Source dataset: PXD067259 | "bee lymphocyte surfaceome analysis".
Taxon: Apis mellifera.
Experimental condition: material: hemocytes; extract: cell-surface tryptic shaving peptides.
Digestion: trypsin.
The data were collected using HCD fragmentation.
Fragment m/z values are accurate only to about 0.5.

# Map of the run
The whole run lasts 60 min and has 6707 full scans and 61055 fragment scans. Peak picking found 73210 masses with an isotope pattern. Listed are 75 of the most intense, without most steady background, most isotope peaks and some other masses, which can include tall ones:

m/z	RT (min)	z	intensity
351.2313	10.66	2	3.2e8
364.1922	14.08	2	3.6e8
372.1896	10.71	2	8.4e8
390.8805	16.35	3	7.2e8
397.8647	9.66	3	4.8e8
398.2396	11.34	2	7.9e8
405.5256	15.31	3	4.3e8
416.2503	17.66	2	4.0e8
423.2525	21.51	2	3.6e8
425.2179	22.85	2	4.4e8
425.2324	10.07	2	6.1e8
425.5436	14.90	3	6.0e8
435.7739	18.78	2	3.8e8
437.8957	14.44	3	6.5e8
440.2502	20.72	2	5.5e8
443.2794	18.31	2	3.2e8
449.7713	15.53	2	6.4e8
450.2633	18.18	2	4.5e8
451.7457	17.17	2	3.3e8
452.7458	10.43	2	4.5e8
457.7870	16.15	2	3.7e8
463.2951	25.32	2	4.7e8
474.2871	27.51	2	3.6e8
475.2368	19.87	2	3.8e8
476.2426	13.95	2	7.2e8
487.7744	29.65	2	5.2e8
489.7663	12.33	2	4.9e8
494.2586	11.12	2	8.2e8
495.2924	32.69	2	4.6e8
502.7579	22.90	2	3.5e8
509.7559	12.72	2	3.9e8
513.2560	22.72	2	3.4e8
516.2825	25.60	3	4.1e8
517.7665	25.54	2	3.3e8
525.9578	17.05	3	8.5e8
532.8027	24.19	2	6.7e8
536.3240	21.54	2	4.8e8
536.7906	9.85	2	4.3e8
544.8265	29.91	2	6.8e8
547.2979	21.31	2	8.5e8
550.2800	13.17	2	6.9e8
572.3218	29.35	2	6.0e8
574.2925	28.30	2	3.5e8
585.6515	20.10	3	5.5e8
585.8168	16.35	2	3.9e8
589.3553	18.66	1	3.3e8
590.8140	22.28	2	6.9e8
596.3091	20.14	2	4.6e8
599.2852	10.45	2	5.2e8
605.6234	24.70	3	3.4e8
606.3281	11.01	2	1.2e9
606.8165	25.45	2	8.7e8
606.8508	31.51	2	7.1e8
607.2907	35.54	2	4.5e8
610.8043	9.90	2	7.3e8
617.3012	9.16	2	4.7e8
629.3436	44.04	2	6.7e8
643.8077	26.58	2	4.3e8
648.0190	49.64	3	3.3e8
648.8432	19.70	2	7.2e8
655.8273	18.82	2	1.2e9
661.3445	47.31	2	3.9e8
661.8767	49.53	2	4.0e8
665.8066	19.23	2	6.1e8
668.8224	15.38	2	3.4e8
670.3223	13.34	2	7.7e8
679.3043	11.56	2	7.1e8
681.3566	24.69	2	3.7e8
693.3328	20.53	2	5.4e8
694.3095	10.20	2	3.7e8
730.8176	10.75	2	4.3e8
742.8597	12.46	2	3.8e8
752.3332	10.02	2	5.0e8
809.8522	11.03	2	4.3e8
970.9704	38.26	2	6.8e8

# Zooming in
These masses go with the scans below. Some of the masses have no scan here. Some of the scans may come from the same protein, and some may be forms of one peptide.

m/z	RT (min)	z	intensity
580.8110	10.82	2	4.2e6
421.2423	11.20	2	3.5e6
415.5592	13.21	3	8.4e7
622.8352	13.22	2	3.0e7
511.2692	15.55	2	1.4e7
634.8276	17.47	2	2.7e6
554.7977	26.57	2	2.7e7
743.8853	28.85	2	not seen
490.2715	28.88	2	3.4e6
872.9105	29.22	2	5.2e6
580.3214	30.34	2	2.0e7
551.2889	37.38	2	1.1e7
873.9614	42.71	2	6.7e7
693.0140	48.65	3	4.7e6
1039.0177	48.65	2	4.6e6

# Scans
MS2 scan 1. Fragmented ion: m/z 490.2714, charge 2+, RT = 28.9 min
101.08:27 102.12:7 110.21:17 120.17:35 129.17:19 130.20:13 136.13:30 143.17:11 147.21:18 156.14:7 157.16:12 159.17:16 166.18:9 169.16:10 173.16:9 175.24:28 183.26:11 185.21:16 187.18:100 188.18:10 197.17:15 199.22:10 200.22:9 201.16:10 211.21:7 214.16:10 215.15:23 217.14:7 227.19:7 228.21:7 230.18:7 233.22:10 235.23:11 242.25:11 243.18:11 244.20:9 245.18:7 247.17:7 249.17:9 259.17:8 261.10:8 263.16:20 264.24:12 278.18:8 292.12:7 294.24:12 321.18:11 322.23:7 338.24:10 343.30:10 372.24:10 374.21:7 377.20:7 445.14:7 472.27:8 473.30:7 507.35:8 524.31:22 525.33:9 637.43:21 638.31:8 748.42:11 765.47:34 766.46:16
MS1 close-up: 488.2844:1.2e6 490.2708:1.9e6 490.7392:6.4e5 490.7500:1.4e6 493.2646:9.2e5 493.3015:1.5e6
Leading candidate: TLQIWYR
Confidence in the match: very strong, 98%
Other contenders: none
From: Probable NADH dehydrogenase [ubiquinone] iron-sulfur protein 7, mitochondrial (408909, A0A7M7R6S2)
Peak annotations: 136.13 imm(Y) | 157.16 y(1)-H2O | 159.17 imm(W) | 175.24 y(1) | 187.18 a(2) | 197.17 b(2)-H2O | 215.15 b(2) | 321.18 y(2)-NH3 | 338.24 y(2) | 343.30 b(3) | 507.35 y(3)-NH3 | 524.31 y(3) | 525.33 y(3) M+1 | 637.43 y(4) | 638.31 y(4) M+1 | 748.42 y(5)-NH3 | 765.47 y(5) | 766.46 y(5) M+1

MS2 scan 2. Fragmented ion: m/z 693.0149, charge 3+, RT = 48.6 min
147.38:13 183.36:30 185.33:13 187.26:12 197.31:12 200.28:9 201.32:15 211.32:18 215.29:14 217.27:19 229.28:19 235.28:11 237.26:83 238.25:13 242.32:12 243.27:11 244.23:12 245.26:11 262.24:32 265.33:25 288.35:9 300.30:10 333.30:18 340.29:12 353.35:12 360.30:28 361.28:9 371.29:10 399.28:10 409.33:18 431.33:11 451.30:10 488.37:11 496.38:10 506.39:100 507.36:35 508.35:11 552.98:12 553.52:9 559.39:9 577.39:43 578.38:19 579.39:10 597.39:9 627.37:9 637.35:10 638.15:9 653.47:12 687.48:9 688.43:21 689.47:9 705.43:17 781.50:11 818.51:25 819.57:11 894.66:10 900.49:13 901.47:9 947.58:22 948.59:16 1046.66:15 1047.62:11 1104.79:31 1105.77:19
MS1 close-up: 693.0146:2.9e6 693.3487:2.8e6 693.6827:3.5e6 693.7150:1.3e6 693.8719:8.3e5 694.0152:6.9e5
Leading candidate: TYFGQYGTIVELQAPFDK
Confidence in the match: very strong, 99%
Other contenders: none
From: RNA-binding protein squid (725626, A0A7M7GWU1)
Peak annotations: 237.26 a(2) | 244.23 y(2)-H2O | 262.24 y(2) | 265.33 b(2) | 353.35 y(6)++ | 409.33 y(3) | 451.30 b(4)-H2O | 488.37 y(4)-H2O | 506.39 y(4) | 507.36 y(4) M+1 | 559.39 y(5)-H2O | 577.39 y(5) | 578.38 y(5) M+1 | 597.39 b(5) | 688.43 y(6)-NH3 | 689.47 y(6)-NH3 M+1 | 705.43 y(6) | 818.51 y(7) | 819.57 y(7) M+1 | 900.49 b(8)-H2O | 947.58 y(8) | 948.59 y(8) M+1 | 1046.66 y(9) | 1047.62 y(9) M+1

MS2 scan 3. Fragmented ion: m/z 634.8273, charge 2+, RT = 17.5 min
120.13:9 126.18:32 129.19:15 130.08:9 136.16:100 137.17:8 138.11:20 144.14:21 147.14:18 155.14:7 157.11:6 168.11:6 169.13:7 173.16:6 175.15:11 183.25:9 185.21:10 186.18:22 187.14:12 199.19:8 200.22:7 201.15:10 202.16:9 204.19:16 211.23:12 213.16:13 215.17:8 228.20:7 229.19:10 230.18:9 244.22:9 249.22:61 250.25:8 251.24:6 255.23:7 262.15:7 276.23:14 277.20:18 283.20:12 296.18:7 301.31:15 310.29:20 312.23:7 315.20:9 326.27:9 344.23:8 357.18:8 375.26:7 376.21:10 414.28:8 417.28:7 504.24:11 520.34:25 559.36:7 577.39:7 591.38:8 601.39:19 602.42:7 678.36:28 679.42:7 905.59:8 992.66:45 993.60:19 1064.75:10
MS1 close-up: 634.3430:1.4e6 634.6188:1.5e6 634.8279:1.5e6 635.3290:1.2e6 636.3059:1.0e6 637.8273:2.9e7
Leading candidate: YISNISVSETR
Confidence in the match: very strong, 99%
Other contenders: none
From: Chromatin assembly factor 1 subunit A (LOC411150, A0A7M7MH31)
Peak annotations: 157.11 y(1)-H2O | 175.15 y(1) | 249.22 a(2) | 276.23 y(2) | 277.20 b(2) | 296.18 y(5)++ | 678.36 y(6) or b(6) | 905.59 y(8) | 992.66 y(9)

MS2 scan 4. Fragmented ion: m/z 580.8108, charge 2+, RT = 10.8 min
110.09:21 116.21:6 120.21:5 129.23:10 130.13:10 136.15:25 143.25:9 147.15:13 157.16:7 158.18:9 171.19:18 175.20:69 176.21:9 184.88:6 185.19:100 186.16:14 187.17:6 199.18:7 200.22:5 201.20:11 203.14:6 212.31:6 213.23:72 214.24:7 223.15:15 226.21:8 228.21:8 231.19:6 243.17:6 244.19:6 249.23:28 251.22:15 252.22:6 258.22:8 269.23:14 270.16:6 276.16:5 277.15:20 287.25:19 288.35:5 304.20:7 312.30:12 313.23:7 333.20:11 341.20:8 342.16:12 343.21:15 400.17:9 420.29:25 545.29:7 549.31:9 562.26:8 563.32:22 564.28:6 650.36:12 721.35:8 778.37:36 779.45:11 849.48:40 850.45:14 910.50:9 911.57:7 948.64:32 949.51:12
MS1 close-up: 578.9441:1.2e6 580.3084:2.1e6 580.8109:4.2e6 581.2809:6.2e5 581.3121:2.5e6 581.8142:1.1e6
Leading candidate: LVVAGATESGEK
Confidence in the match: very strong, 99%
Other contenders: none
From: Chromatin assembly factor 1 subunit A (LOC411150, A0A7M7MH31)
Peak annotations: 129.23 y(1)-H2O | 147.15 y(1) | 185.19 a(2) | 213.23 b(2) | 258.22 y(2)-H2O | 276.16 y(2) | 312.30 b(3) | 333.20 y(3) | 420.29 y(4) | 549.31 y(5) | 650.36 y(6) | 721.35 y(7) | 778.37 y(8) | 779.45 y(8) M+1 | 849.48 y(9) | 850.45 y(9) M+1 | 948.64 y(10) | 949.51 y(10) M+1

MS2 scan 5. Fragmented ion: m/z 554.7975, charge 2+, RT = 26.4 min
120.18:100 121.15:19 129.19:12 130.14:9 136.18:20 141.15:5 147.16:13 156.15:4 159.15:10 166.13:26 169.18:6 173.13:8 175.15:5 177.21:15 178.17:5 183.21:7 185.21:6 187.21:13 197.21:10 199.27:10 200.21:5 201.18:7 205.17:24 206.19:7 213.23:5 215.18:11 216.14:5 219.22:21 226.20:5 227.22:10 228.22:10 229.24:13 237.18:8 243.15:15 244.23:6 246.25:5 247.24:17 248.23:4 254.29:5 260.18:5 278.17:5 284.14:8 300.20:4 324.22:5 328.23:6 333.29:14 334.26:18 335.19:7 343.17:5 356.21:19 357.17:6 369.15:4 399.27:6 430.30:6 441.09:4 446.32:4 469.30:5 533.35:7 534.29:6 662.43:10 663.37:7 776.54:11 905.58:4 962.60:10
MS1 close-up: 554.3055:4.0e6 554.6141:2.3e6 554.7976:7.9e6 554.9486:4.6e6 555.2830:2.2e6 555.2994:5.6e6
Leading candidate: FGEIESISVK
Confidence in the match: very strong, 99%
Other contenders: none
From: RNA-binding protein squid (725626, A0A7M7GWU1)
Peak annotations: 129.19 y(1)-H2O | 147.16 y(1) | 177.21 a(2) | 187.21 b(2)-H2O | 205.17 b(2) | 228.22 y(2)-H2O | 229.24 y(2)-NH3 | 246.25 y(2) | 333.29 y(3) | 334.26 b(3) | 446.32 y(4) | 533.35 y(5) | 662.43 y(6) | 663.37 b(6) | 776.54 b(7) | 962.60 b(9)

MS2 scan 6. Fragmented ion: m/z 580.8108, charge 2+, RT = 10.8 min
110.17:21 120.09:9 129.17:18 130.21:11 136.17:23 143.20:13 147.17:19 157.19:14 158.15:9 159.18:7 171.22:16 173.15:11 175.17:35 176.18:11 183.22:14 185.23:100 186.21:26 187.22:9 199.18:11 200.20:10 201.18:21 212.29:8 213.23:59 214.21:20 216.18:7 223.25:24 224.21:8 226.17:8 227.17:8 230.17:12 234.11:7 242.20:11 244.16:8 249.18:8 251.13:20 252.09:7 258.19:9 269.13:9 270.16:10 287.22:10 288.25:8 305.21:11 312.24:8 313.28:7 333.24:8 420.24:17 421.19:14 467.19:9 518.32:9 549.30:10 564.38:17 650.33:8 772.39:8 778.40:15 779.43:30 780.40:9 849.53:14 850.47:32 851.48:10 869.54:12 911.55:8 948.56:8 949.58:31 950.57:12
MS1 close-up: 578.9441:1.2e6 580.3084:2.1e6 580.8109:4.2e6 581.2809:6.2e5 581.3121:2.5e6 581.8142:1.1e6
The same precursor as scan 4 and at about the same time. Recurring here: that scan's y(1), y(3), y(4), y(5), y(6), y(8), y(9) and y(10).
Leading candidate: LVVAGATESGEK
Confidence in the match: very strong, 99%
Other contenders: none
From: Chromatin assembly factor 1 subunit A (LOC411150, A0A7M7MH31)
Peak annotations: 129.17 y(1)-H2O | 147.17 y(1) | 185.23 a(2) | 213.23 b(2) | 258.19 y(2)-H2O | 312.24 b(3) | 333.24 y(3) | 420.24 y(4) | 549.30 y(5) | 650.33 y(6) | 778.40 y(8) | 849.53 y(9) | 948.56 y(10)

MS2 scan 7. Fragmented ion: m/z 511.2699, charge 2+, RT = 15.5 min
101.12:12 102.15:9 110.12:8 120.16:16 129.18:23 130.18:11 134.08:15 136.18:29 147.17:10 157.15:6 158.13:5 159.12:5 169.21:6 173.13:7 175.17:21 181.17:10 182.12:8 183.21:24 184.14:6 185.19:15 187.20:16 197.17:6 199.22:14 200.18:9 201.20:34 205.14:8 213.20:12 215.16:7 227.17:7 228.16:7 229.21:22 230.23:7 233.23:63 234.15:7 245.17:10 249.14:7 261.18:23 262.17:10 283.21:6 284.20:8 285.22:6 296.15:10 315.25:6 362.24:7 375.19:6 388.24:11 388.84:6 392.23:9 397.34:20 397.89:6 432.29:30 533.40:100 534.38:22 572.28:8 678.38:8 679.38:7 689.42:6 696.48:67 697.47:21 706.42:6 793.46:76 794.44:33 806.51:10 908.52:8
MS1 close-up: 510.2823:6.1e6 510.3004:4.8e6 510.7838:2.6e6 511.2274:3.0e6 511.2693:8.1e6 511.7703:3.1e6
Leading candidate: IDPYTGISR
Confidence in the match: very strong, 99%
Other contenders: none
From: RNA-binding protein squid (725626, A0A7M7GWU1)
Peak annotations: 136.18 imm(Y) | 157.15 y(1)-H2O | 175.17 y(1) | 201.20 a(2) | 229.21 b(2) | 245.17 y(2)-NH3 | 262.17 y(2) | 375.19 y(3) | 397.34 y(7)++ | 432.29 y(4) | 533.40 y(5) | 534.38 y(5) M+1 | 572.28 b(5)-H2O | 678.38 y(6)-H2O | 696.48 y(6) | 697.47 y(6) M+1 | 793.46 y(7) | 794.44 y(7) M+1 | 908.52 y(8)

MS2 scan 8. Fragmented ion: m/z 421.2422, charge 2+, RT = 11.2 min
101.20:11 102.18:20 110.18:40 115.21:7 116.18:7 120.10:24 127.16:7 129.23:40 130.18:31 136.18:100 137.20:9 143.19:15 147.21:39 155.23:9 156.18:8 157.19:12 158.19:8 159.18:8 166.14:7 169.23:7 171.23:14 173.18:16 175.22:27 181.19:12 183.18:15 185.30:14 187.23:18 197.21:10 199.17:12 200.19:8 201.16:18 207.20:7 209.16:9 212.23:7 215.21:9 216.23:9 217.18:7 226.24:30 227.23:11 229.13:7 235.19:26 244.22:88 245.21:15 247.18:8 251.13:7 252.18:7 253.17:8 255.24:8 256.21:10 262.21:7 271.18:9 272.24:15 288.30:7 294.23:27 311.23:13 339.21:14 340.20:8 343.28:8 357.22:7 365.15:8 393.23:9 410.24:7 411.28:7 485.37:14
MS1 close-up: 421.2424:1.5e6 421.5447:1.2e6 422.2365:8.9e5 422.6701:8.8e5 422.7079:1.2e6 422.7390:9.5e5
Leading candidate: ENIAAVPK
Confidence in the match: very strong, 98%
Other contenders: none
From: Transcriptional repressor p66-beta isoform X1 (552094, A0A7M7LPL9)
Peak annotations: 102.18 a(1) | 129.23 y(1)-H2O | 147.21 y(1) | 216.23 a(2) | 226.24 y(2)-H2O or b(2)-H2O | 244.22 y(2) or b(2) | 339.21 b(3)-H2O | 343.28 y(3) | 357.22 b(3) | 410.24 b(4)-H2O | 411.28 b(4)-NH3 | 485.37 y(5)

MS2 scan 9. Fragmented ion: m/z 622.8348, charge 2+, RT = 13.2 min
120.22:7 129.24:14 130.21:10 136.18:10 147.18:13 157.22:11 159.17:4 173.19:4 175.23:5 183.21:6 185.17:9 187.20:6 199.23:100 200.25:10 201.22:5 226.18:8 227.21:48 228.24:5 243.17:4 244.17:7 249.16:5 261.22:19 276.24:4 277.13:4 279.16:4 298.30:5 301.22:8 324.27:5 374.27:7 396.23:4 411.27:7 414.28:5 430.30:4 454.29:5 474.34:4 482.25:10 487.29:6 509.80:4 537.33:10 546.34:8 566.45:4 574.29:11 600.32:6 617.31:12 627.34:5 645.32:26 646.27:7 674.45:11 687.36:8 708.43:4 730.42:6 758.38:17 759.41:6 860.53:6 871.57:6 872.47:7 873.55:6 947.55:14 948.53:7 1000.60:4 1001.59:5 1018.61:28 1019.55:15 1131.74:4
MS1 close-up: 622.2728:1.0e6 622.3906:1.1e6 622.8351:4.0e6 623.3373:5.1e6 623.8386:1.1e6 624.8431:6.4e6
Leading candidate: LLASGEHYINK
Confidence in the match: very strong, 99%
Other contenders: none
From: RNA-binding protein squid (725626, A0A7M7GWU1)
Peak annotations: 129.24 y(1)-H2O | 136.18 imm(Y) | 147.18 y(1) | 199.23 a(2) | 227.21 b(2) | 243.17 y(2)-H2O | 244.17 y(2)-NH3 | 261.22 y(2) | 298.30 b(3) | 374.27 y(3) | 474.34 y(8)++ | 509.80 y(9)++ | 537.33 y(4) | 566.45 y(10)++ | 674.45 y(5) | 708.43 b(7) | 860.53 y(7) | 871.57 b(8) | 947.55 y(8) | 948.53 y(8) M+1 | 1000.60 y(9)-H2O | 1001.59 y(9)-NH3 | 1018.61 y(9) | 1019.55 y(9) M+1 | 1131.74 y(10)

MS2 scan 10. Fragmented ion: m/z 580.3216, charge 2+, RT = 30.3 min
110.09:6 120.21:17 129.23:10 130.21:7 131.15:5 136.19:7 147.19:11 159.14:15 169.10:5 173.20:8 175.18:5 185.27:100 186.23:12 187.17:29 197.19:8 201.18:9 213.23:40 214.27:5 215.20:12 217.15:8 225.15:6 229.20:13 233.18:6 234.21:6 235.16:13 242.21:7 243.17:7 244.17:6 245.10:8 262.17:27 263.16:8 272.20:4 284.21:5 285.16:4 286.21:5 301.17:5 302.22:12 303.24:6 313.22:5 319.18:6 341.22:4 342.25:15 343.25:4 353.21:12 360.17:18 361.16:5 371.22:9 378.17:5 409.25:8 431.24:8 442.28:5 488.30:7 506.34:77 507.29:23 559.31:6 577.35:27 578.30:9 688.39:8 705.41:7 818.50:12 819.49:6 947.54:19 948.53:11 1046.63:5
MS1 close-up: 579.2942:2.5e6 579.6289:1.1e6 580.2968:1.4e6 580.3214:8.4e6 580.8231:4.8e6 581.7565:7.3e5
Compared with scan 2, the neutral mass is about 917.39 Da lighter. Recurring here: that scan's y(3), y(4), y(5), y(6), y(6)++, y(7), y(8) and y(9).
Leading candidate: IVELQAPFDK
Confidence in the match: very strong, 99%
Other contenders: none
From: RNA-binding protein squid (725626, A0A7M7GWU1)
Peak annotations: 120.21 imm(F) | 129.23 y(1)-H2O | 147.19 y(1) | 185.27 a(2) | 213.23 b(2) | 245.10 y(2)-NH3 | 262.17 y(2) | 342.25 b(3) | 353.21 y(6)++ | 409.25 y(3) | 488.30 y(4)-H2O | 506.34 y(4) | 507.29 y(4) M+1 | 559.31 y(5)-H2O | 577.35 y(5) | 578.30 y(5) M+1 | 688.39 y(6)-NH3 | 705.41 y(6) | 818.50 y(7) | 819.49 y(7) M+1 | 947.54 y(8) | 948.53 y(8) M+1 | 1046.63 y(9)

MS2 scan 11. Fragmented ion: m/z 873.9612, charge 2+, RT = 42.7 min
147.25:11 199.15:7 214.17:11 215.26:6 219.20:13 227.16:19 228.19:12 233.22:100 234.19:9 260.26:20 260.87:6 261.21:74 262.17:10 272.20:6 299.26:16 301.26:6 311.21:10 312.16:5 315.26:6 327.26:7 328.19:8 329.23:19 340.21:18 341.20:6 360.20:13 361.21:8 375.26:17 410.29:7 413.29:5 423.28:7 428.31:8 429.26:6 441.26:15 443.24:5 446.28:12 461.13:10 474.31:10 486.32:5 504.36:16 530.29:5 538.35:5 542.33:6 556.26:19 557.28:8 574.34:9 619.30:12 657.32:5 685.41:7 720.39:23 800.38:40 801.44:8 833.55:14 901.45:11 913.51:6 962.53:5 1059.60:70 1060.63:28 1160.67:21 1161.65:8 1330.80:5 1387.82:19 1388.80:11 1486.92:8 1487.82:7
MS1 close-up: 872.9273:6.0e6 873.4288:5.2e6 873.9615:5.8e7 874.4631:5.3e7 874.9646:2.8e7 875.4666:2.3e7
Leading candidate: IFVGGLTPEITDEDIK
Confidence in the match: very strong, 99%
Other contenders: none
From: RNA-binding protein squid (725626, A0A7M7GWU1)
Peak annotations: 147.25 y(1) | 233.22 a(2) | 260.26 y(2) | 261.21 b(2) | 360.20 b(3) | 375.26 y(3) | 446.28 a(5) | 474.31 b(5) | 486.32 y(4)-H2O | 504.36 y(4) | 530.29 y(9)++ | 619.30 y(5) | 685.41 y(13)-H2O++ | 720.39 y(6) | 833.55 y(7) | 962.53 y(8) | 1059.60 y(9) | 1060.63 y(9) M+1 | 1160.67 y(10) | 1161.65 y(10) M+1 | 1330.80 y(12) | 1387.82 y(13) | 1388.80 y(13) M+1 | 1486.92 y(14) | 1487.82 b(14)

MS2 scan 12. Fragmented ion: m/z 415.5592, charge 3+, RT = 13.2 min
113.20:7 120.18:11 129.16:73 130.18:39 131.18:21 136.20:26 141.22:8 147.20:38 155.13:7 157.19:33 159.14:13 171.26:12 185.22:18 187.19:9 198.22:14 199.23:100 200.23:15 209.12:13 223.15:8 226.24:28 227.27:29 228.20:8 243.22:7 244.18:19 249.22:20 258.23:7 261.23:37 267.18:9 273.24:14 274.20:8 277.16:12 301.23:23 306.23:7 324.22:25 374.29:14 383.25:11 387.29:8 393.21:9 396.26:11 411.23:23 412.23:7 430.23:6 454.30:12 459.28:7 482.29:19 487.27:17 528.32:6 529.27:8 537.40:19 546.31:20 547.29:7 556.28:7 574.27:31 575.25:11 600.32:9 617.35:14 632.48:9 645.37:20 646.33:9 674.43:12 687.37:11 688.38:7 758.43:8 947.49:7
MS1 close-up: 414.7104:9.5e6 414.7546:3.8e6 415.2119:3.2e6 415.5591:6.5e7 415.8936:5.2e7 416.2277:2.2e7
Same neutral mass as scan 9, at another charge and at about the same time. Shared peaks include scan 9's b(2), y(1), y(2), y(3), y(4), y(5) and y(8).
Leading candidate: LLASGEHYINK
Confidence in the match: very strong, 99%
Other contenders: none
From: RNA-binding protein squid (725626, A0A7M7GWU1)
Peak annotations: 129.16 y(1)-H2O | 136.20 imm(Y) | 147.20 y(1) | 199.23 a(2) | 227.27 b(2) | 243.22 y(2)-H2O | 244.18 y(2)-NH3 | 261.23 y(2) | 374.29 y(3) | 537.40 y(4) | 674.43 y(5) | 947.49 y(8)

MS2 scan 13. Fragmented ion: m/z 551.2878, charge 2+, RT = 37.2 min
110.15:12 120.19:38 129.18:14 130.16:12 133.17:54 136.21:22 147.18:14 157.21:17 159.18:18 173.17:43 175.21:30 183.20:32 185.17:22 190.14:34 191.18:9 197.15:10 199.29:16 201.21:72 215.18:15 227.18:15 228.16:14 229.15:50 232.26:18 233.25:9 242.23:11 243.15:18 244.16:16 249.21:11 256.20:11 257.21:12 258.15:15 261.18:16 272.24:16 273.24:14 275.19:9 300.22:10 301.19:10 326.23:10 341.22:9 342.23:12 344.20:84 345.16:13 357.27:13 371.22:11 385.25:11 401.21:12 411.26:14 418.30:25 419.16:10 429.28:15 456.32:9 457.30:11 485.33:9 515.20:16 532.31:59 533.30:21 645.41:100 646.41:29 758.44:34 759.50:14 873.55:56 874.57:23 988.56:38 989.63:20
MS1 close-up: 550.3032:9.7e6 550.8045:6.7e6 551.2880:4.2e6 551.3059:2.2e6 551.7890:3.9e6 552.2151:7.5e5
Leading candidate: LDDILNWGR
Confidence in the match: very strong, 99%
Other contenders: none
From: Probable NADH dehydrogenase [ubiquinone] iron-sulfur protein 7, mitochondrial (408909, A0A7M7R6S2)
Peak annotations: 157.21 y(1)-H2O | 159.18 imm(W) | 175.21 y(1) | 201.21 a(2) | 215.18 y(2)-NH3 | 229.15 b(2) | 232.26 y(2) | 326.23 b(3)-H2O | 344.20 b(3) | 401.21 y(3)-NH3 | 418.30 y(3) | 457.30 b(4) | 532.31 y(4) | 533.30 y(4) M+1 | 645.41 y(5) | 646.41 y(5) M+1 | 758.44 y(6) | 759.50 y(6) M+1 | 873.55 y(7) | 874.57 y(7) M+1 | 988.56 y(8) | 989.63 y(8) M+1

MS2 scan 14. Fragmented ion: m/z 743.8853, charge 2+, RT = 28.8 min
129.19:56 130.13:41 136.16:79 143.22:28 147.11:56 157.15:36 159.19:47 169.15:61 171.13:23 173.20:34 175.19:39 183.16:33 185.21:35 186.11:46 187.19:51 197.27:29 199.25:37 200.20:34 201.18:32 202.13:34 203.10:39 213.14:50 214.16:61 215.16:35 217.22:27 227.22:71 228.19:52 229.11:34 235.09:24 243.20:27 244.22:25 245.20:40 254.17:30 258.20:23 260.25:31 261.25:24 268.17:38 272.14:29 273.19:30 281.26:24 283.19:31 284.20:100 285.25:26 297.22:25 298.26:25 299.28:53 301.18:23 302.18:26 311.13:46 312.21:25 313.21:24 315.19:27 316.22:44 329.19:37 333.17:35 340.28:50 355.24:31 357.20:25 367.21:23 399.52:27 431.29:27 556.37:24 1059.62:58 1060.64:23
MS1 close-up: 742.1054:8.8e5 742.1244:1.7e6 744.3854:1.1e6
Relative to scan 11, this peptide measures about 260.15 Da lighter. Recurring here: that scan's y(1), y(2) and y(9). Shifted by that mass: that scan's b(5) to 214.16 (b(3) here).
Leading candidate: VGGLTPEITDEDIK
Confidence in the match: moderate, 70%
Other contenders: none
From: RNA-binding protein squid (725626, A0A7M7GWU1), if the peptide is right
Peak annotations: 129.19 a(2) or y(1)-H2O | 147.11 y(1) | 157.15 b(2) | 186.11 a(3) | 214.16 b(3) | 243.20 y(2)-NH3 | 260.25 y(2) | 357.20 y(3)-H2O | 1059.62 y(9) | 1060.64 y(9) M+1

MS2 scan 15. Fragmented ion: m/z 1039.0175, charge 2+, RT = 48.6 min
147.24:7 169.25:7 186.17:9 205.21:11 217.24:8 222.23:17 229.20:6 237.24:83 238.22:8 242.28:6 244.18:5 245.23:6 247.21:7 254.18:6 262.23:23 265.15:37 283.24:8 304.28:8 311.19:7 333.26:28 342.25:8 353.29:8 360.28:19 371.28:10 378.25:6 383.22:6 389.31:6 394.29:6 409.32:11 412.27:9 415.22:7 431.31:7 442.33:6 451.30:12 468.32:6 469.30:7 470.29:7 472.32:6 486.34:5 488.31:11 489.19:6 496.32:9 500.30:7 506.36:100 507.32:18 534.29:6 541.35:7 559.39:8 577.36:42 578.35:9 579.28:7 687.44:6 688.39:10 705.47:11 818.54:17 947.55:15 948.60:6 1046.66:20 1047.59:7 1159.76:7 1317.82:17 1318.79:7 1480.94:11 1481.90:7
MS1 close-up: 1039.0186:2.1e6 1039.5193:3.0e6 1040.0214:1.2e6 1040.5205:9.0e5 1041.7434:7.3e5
Same neutral mass as scan 2, in a different charge state and at about the same time. Shared peaks include that scan's y(2), y(3), y(4), y(5), y(6), y(7), y(8) and y(9).
Leading candidate: TYFGQYGTIVELQAPFDK
Confidence in the match: very strong, 99%
Other contenders: none
From: RNA-binding protein squid (725626, A0A7M7GWU1)
Peak annotations: 147.24 y(1) | 237.24 a(2) | 244.18 y(2)-H2O | 245.23 y(2)-NH3 | 247.21 b(2)-H2O | 262.23 y(2) | 265.15 b(2) | 394.29 b(3)-H2O | 409.32 y(3) | 412.27 b(3) | 451.30 b(4)-H2O | 469.30 b(4) | 488.31 y(4)-H2O | 506.36 y(4) | 507.32 y(4) M+1 | 559.39 y(5)-H2O | 577.36 y(5) | 578.35 y(5) M+1 | 687.44 y(6)-H2O | 688.39 y(6)-NH3 | 705.47 y(6) | 818.54 y(7) | 947.55 y(8) | 948.60 y(8) M+1 | 1046.66 y(9) | 1047.59 y(9) M+1 | 1159.76 y(10) | 1317.82 y(12) | 1318.79 y(12) M+1 | 1480.94 y(13) | 1481.90 y(13) M+1

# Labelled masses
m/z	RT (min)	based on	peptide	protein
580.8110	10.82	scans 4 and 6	LVVAGATESGEK	Chromatin assembly factor 1 subunit A (A0A7M7MH31)
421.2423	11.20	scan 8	ENIAAVPK	Transcriptional repressor p66-beta isoform X1 (A0A7M7LPL9)
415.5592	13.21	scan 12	LLASGEHYINK	RNA-binding protein squid (A0A7M7GWU1)
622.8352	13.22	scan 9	LLASGEHYINK	RNA-binding protein squid (A0A7M7GWU1)
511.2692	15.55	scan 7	IDPYTGISR	RNA-binding protein squid (A0A7M7GWU1)
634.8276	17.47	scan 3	YISNISVSETR	Chromatin assembly factor 1 subunit A (A0A7M7MH31)
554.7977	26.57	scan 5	FGEIESISVK	RNA-binding protein squid (A0A7M7GWU1)
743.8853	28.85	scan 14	VGGLTPEITDEDIK (uncertain)	RNA-binding protein squid (A0A7M7GWU1), if the peptide is right
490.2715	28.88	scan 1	TLQIWYR	Probable NADH dehydrogenase [ubiquinone] iron-sulfur protein 7, mitochondrial (A0A7M7R6S2)
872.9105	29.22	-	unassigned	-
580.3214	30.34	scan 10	IVELQAPFDK	RNA-binding protein squid (A0A7M7GWU1)
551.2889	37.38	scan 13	LDDILNWGR	Probable NADH dehydrogenase [ubiquinone] iron-sulfur protein 7, mitochondrial (A0A7M7R6S2)
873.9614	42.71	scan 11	IFVGGLTPEITDEDIK	RNA-binding protein squid (A0A7M7GWU1)
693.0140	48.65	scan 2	TYFGQYGTIVELQAPFDK	RNA-binding protein squid (A0A7M7GWU1)
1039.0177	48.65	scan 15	TYFGQYGTIVELQAPFDK	RNA-binding protein squid (A0A7M7GWU1)

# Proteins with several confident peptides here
- Scans 1 and 13: 2 peptides of Probable NADH dehydrogenase [ubiquinone] iron-sulfur protein 7, mitochondrial (408909, A0A7M7R6S2). These scans cover residues 77-85 and 216-222 of its 223 residues.
- Scans 2, 5, 7, 9, 10, 11, 12 and 15: 6 peptides of RNA-binding protein squid (725626, A0A7M7GWU1). These scans cover residues 82-100, 116-126 and 143-176 of its 296 residues. Scan 14 may belong here too.
- Scans 3, 4 and 6: 2 peptides of Chromatin assembly factor 1 subunit A (LOC411150, A0A7M7MH31). These scans cover residues 173-183 and 916-927 of its 965 residues.